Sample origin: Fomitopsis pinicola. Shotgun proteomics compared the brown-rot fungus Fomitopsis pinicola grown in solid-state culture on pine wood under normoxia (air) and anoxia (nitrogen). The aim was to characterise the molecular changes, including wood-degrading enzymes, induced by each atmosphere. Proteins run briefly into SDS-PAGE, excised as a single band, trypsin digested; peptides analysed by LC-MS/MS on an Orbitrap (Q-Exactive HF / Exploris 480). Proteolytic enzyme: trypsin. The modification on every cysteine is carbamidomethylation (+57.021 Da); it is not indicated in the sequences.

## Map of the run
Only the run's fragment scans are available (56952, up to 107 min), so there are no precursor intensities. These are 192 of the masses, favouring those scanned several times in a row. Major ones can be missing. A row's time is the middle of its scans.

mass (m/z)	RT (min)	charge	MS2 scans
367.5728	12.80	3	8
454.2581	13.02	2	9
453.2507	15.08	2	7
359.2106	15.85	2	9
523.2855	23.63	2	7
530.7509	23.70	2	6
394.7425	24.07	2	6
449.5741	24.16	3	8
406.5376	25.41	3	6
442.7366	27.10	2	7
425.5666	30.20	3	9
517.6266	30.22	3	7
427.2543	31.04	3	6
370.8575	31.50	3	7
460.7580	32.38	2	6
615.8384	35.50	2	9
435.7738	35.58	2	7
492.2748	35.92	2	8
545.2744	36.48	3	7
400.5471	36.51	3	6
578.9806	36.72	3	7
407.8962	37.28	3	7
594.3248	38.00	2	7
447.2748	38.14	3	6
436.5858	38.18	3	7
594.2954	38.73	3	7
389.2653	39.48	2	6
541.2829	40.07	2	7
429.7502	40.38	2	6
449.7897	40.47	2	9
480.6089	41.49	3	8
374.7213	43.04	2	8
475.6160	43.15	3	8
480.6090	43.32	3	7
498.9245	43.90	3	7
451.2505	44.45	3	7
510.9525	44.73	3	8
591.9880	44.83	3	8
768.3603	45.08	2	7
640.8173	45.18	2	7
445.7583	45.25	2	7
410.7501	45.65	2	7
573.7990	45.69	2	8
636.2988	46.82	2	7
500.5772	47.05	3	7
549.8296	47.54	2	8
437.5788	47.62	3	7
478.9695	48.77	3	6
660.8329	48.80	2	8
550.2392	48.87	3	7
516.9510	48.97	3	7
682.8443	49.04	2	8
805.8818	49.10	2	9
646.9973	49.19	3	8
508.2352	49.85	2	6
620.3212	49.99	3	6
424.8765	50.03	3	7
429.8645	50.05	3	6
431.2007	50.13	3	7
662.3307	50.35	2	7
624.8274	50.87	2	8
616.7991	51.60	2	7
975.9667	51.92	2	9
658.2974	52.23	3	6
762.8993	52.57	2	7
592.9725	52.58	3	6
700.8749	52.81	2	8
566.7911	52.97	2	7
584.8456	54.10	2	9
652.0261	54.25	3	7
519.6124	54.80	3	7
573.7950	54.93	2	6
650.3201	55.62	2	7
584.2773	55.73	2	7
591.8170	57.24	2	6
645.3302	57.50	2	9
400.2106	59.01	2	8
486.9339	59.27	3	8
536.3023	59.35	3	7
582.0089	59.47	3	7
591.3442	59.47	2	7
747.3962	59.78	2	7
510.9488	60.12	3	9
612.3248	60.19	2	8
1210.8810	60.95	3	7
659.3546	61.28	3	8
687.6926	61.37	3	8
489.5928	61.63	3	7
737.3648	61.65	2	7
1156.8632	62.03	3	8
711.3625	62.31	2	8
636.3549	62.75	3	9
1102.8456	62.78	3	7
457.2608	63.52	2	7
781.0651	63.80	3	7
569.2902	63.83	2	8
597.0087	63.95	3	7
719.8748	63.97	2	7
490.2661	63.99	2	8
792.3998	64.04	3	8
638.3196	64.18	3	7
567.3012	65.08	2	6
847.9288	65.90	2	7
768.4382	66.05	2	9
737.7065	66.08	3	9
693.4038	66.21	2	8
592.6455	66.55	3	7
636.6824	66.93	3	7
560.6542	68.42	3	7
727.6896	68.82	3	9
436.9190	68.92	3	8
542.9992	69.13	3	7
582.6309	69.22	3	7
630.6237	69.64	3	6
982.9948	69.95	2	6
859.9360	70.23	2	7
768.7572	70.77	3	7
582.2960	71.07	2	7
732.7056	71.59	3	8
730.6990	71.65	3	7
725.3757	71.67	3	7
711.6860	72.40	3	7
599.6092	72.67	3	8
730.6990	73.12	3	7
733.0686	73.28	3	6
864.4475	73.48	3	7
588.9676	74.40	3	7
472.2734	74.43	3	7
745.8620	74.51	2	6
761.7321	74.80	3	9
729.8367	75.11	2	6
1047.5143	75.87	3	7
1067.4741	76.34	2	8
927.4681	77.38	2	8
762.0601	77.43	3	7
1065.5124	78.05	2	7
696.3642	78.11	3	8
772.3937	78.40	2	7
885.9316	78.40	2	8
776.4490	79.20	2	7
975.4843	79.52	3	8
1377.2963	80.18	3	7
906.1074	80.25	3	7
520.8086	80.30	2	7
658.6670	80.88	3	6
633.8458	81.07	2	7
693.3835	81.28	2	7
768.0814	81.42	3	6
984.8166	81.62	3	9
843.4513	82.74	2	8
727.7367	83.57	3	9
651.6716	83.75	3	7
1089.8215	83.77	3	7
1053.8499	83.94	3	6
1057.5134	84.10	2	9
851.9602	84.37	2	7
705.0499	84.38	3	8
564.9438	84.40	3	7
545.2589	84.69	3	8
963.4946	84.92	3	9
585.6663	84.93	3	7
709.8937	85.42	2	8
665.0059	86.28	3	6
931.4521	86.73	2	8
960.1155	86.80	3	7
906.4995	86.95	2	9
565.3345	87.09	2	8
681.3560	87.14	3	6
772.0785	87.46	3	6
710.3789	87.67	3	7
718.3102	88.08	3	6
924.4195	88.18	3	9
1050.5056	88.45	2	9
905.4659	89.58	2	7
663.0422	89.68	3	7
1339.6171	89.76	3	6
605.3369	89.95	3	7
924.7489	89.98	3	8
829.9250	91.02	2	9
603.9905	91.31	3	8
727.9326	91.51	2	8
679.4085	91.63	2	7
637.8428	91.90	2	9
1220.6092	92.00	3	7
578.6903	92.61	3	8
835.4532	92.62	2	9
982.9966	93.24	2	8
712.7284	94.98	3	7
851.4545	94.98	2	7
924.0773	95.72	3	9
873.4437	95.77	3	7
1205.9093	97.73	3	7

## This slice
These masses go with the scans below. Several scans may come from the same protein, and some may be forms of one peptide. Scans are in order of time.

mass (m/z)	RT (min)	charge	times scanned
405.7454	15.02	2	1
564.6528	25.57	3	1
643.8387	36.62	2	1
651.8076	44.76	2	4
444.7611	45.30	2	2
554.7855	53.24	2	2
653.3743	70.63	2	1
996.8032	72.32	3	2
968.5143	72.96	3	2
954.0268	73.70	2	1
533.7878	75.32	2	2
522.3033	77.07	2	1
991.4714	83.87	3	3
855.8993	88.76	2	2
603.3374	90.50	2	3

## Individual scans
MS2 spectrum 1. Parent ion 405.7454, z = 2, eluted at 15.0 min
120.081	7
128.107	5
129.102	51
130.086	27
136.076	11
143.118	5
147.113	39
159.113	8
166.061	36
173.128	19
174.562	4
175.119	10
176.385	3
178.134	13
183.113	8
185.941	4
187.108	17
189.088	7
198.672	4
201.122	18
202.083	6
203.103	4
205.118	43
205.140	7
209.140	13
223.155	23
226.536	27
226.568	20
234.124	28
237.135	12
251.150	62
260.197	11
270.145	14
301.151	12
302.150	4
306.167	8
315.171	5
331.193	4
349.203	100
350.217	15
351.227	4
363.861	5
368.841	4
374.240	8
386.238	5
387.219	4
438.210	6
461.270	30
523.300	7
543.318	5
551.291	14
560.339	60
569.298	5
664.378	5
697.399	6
Peak labels:
147.113: y1 +K
260.197: y2 +L
374.240: y3 +N
461.270: y4 +S
560.339: y5 +V
697.399: y6 +H
349.203: y6^2
251.150: b2 +LH
350.217: b3 +V
551.291: b5 +SN
664.378: b6 +L
129.102: y1-H2O
130.086: y1-NH3
543.318: y5-NH3
223.155: a2
523.300: a5
159.113: internal VS-CO
187.108: internal VS
202.083: internal SN
209.140: internal HV-CO
237.135: internal HV
301.151: internal VSN
438.210: internal HVSN
Proposed sequence: LHVSNLK - 99%
From: SGNH hydrolase-type esterase domain-containing protein (FOMPIDRAFT_1157607, S8EH10, Fomitopsis schrenkii)

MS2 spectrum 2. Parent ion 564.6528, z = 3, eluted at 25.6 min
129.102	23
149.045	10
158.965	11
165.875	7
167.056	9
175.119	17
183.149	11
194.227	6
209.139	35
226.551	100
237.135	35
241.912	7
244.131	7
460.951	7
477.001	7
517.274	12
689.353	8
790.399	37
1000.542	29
Peak labels:
175.119: y1 +R
517.274: y5
689.353: y7 +AT
790.399: y8 +T
1000.542: y10 +PI
237.135: b2 +HV
209.139: a2
244.131: internal DK
Proposed sequence: HVLVDKPITATAAEAR - 90%
From: NAD-binding protein (FOMPIDRAFT_99835, S8FX14, Fomitopsis schrenkii)

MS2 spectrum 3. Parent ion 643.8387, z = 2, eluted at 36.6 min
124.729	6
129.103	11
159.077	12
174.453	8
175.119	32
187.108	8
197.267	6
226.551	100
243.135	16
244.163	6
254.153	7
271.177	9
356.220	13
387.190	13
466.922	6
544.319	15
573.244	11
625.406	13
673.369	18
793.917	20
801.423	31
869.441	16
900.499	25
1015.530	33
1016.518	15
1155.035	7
Peak labels:
175.119: y1 +R
544.319: y4 +QQL
673.369: y5 +E
801.423: y6 +Q
900.499: y7 +V
1015.530: y8 +D
159.077: b2 +TG
387.190: b4 +LD
271.177: y2-NH3
254.153: b3-H2O
244.163: a3
Proposed sequence: TGLDVQEQQLR - 99%
From: NAD-binding protein (FOMPIDRAFT_99835, S8FX14, Fomitopsis schrenkii)

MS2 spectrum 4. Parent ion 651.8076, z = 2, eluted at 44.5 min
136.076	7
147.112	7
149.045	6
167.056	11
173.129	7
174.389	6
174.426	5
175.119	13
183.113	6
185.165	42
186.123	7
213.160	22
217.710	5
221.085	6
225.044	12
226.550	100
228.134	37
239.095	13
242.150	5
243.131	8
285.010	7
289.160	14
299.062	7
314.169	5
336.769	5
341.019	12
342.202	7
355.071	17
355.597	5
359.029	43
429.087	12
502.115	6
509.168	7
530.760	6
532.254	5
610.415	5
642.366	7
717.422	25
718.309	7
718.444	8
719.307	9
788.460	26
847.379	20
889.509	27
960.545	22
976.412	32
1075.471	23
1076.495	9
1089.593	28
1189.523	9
Peak labels:
175.119: y1 +R
289.160: y2 +N
532.254: y4 +QD
847.379: y6 +EW
976.412: y7 +E
1075.471: y8 +V
1189.523: y9 +N
228.134: b2 +IN
Proposed sequence: INVEEWQDNR - 99%
From: SGNH hydrolase-type esterase domain-containing protein (FOMPIDRAFT_1157607, S8EH10, Fomitopsis schrenkii)
Apparently also in the isolation window: VLEATAGSVVTVR, charge 2, m/z 651.38; its peaks: b2 213.160, b3 342.202, y7 717.422, y8 788.460, y9 889.509, y10 960.545, y11 1089.593

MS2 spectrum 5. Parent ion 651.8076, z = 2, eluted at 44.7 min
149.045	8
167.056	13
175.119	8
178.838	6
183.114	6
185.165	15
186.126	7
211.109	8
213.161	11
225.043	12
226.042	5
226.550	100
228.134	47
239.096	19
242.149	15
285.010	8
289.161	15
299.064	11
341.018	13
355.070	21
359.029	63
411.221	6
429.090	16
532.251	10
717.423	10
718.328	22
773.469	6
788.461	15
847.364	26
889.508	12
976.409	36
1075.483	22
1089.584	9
The same precursor as scan 4 and at about the same time. Recurring here: scan 4's b2, y1, y2, y4, y6, y7 and y8.
Peak labels:
175.119: y1 +R
289.161: y2 +N
532.251: y4 +QD
718.328: y5 +W
847.364: y6 +E
976.409: y7 +E
1075.483: y8 +V
228.134: b2 +IN
211.109: b2-NH3
Proposed sequence: INVEEWQDNR - 99%
From: SGNH hydrolase-type esterase domain-containing protein (FOMPIDRAFT_1157607, S8EH10, Fomitopsis schrenkii)
Apparently also in the isolation window: VLEATAGSVVTVR, charge 2, m/z 651.38; its peaks: b2 213.161, y7 717.423, y8 788.461, y9 889.508, y11 1089.584

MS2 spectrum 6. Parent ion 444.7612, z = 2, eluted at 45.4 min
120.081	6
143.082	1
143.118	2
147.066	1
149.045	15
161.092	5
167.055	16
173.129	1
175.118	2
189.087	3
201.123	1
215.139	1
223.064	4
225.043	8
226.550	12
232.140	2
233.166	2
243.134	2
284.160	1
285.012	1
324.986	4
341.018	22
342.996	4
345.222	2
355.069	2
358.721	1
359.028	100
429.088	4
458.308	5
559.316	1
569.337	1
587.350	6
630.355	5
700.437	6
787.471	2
Peak labels:
175.118: y1 +R
345.222: y3 +VA
458.308: y4 +L
587.350: y5 +E
787.471: y7 +LS
215.139: b2 +TL
569.337: y5-H2O
284.160: b3-H2O
Proposed sequence: TLSELVAR - 85%; or TISILEGR - 5%
Different peptides fit this precursor.
From: separase (FOMPIDRAFT_1126422, S8E105, Fomitopsis schrenkii)

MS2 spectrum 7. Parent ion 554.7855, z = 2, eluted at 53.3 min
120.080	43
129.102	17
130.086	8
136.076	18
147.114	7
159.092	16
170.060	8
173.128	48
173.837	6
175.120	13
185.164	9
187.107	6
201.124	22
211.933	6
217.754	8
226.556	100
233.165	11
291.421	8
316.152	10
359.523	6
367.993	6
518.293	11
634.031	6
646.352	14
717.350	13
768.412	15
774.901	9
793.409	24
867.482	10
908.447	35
Peak labels:
175.120: y1 +R
518.293: y4 +ETL
646.352: y5 +Q
908.447: y7 +DF
201.124: b2 +SL
316.152: b3 +D
173.128: a2
120.080: F immonium
Proposed sequence: SLDFQETLR - 99%
From: Antiviral helicase (FOMPIDRAFT_1158982, S8EEM4, Fomitopsis schrenkii)

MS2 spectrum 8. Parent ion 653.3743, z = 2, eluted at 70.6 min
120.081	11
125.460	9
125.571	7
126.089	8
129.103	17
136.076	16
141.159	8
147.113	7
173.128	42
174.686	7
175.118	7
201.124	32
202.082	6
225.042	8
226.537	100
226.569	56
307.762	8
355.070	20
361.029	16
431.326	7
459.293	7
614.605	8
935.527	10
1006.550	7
Peak labels:
147.113: y1 +K
459.293: y5
935.527: y9
1006.550: y10 +A
201.124: b2 +TV
129.103: y1-H2O
173.128: a2
136.076: Y immonium
Proposed sequence: TVVAEYAIALAGK - 90%
From: Antiviral helicase (FOMPIDRAFT_1158982, S8EEM4, Fomitopsis schrenkii)

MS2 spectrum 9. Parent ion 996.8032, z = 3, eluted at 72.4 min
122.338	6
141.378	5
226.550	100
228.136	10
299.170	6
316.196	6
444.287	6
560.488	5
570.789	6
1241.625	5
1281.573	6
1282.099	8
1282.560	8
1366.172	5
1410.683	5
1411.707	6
Peak labels:
570.789: y9^2
1410.683: y12 +GNV
1281.573: y23^2
228.136: b2 +IN
299.170: b3 +A
Proposed sequence: INAQPGAALTDM[+15.9949]ESYGNVHGVSFQYFR - 60%
From: SGNH hydrolase-type esterase domain-containing protein (FOMPIDRAFT_1157607, S8EH10, Fomitopsis schrenkii), if the peptide is right

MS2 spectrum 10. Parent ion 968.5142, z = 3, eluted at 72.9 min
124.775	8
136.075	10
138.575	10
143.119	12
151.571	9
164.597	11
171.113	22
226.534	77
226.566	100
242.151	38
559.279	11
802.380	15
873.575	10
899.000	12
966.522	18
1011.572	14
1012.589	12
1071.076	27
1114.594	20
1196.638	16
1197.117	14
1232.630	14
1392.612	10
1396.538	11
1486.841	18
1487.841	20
Peak labels: none
Proposed sequence: no peptide assigned

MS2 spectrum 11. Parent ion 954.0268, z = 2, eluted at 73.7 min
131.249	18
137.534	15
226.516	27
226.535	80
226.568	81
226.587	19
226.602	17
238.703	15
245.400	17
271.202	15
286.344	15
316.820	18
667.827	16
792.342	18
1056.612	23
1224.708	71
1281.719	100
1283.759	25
Peak labels:
1056.612: y11
1224.708: y13 +PA
1281.719: y14 +G
Proposed sequence: LNNNGLGPAGGATVAQALLR - 60%
From: RNI-like protein (FOMPIDRAFT_1031938, S8E263, Fomitopsis schrenkii), if the peptide is right

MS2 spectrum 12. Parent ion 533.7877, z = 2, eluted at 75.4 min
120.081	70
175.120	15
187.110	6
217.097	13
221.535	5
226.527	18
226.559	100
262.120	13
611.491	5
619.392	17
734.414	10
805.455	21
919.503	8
Peak labels:
175.120: y1 +R
619.392: y5
734.414: y6 +D
805.455: y7 +A
919.503: y8 +N
262.120: b2 +FN
120.081: F immonium
Proposed sequence: FNADFLALR - 99%
From: NAD-binding protein (FOMPIDRAFT_99835, S8FX14, Fomitopsis schrenkii)

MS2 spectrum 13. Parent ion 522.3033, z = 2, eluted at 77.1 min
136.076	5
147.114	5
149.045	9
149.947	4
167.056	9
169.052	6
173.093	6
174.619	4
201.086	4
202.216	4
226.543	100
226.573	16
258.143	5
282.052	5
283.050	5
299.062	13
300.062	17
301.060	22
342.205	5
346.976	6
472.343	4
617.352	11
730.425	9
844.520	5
Peak labels:
147.114: y1 +K
617.352: y5
730.425: y6 +I
201.086: b2 +EA
258.143: y2-H2O
173.093: a2
Proposed sequence: EAIIDLLEK - 85%; or EAILDLLEK - 5%
These differ only by I and L, which have the same mass.
From: Cytochrome P450 (FOMPIDRAFT_1023064, S8E9Z2, Fomitopsis schrenkii)

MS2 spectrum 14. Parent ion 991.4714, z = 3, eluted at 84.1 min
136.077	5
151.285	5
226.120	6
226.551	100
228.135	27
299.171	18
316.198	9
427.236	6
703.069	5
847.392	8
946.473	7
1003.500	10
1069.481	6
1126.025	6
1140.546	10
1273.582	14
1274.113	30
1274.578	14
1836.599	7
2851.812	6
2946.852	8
Peak labels:
946.473: y7
1003.500: y8 +G
1140.546: y9 +H
1273.582: y23^2
228.135: b2 +IN
299.171: b3 +A
427.236: b4 +Q
226.120: internal PGA
136.077: Y immonium
Proposed sequence: INAQPGAALTDMESYGNVHGVSFQYFR - 60%
From: SGNH hydrolase-type esterase domain-containing protein (FOMPIDRAFT_1157607, S8EH10, Fomitopsis schrenkii), if the peptide is right

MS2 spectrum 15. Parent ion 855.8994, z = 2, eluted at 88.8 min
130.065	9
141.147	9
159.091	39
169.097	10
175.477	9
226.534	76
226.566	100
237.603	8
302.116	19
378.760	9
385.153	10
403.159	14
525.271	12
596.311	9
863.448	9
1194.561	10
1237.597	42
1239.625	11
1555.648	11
Peak labels:
525.271: y5
596.311: y6 +A
1237.597: y11
302.116: b2 +WD
403.159: b3 +T
385.153: b3-H2O
159.091: W immonium
Proposed sequence: WDTAPATWWASSGFK - 90%
From: SGNH hydrolase-type esterase domain-containing protein (FOMPIDRAFT_1157607, S8EH10, Fomitopsis schrenkii)

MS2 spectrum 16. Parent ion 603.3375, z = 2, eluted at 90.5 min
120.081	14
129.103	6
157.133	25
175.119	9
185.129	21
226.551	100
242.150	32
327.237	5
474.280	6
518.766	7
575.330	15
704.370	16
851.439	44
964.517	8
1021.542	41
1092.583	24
Peak labels:
175.119: y1 +R
474.280: y3 +WL
575.330: y4 +T
704.370: y5 +E
851.439: y6 +F
964.517: y7 +L
1021.542: y8 +G
1092.583: y9 +A
185.129: b2 +IA
242.150: b3 +G
157.133: a2
120.081: F immonium
Proposed sequence: IAGLFETWLR - 99%
From: SGNH hydrolase-type esterase domain-containing protein (FOMPIDRAFT_1157607, S8EH10, Fomitopsis schrenkii)

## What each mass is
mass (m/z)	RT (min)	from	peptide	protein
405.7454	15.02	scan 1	LHVSNLK	SGNH hydrolase-type esterase domain-containing protein (S8EH10)
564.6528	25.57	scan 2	HVLVDKPITATAAEAR	NAD-binding protein (S8FX14)
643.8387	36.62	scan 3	TGLDVQEQQLR	NAD-binding protein (S8FX14)
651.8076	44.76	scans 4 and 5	INVEEWQDNR	SGNH hydrolase-type esterase domain-containing protein (S8EH10)
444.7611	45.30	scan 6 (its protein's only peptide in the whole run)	TLSELVAR	separase (S8E105) (rests on one peptide)
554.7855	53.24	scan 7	SLDFQETLR	Antiviral helicase (S8EEM4)
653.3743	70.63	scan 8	TVVAEYAIALAGK	Antiviral helicase (S8EEM4)
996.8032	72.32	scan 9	INAQPGAALTDM[+15.9949]ESYGNVHGVSFQYFR (uncertain)	SGNH hydrolase-type esterase domain-containing protein (S8EH10), if the peptide is right
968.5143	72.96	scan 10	unknown	-
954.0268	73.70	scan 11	LNNNGLGPAGGATVAQALLR (uncertain)	RNI-like protein (S8E263), if the peptide is right
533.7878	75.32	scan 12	FNADFLALR	NAD-binding protein (S8FX14)
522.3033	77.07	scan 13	EAIIDLLEK	Cytochrome P450 (S8E9Z2)
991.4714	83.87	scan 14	INAQPGAALTDMESYGNVHGVSFQYFR (uncertain)	SGNH hydrolase-type esterase domain-containing protein (S8EH10), if the peptide is right
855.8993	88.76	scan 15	WDTAPATWWASSGFK	SGNH hydrolase-type esterase domain-containing protein (S8EH10)
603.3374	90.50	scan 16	IAGLFETWLR	SGNH hydrolase-type esterase domain-containing protein (S8EH10)

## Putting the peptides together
- Scans 1, 4, 5, 15 and 16: 4 peptides of SGNH hydrolase-type esterase domain-containing protein (FOMPIDRAFT_1157607, S8EH10, Fomitopsis schrenkii). These scans cover residues 48-69, 121-130 and 350-359 of its 373 residues. Scans 9 and 14 may belong here too.
- Scans 2, 3 and 12: 3 peptides of NAD-binding protein (FOMPIDRAFT_99835, S8FX14, Fomitopsis schrenkii). These scans cover residues 101-116, 137-145 and 244-254 of its 354 residues.
- Scans 7 and 8: 2 peptides of Antiviral helicase (FOMPIDRAFT_1158982, S8EEM4, Fomitopsis schrenkii). These scans cover residues 315-327 and 986-994 of its 1237 residues.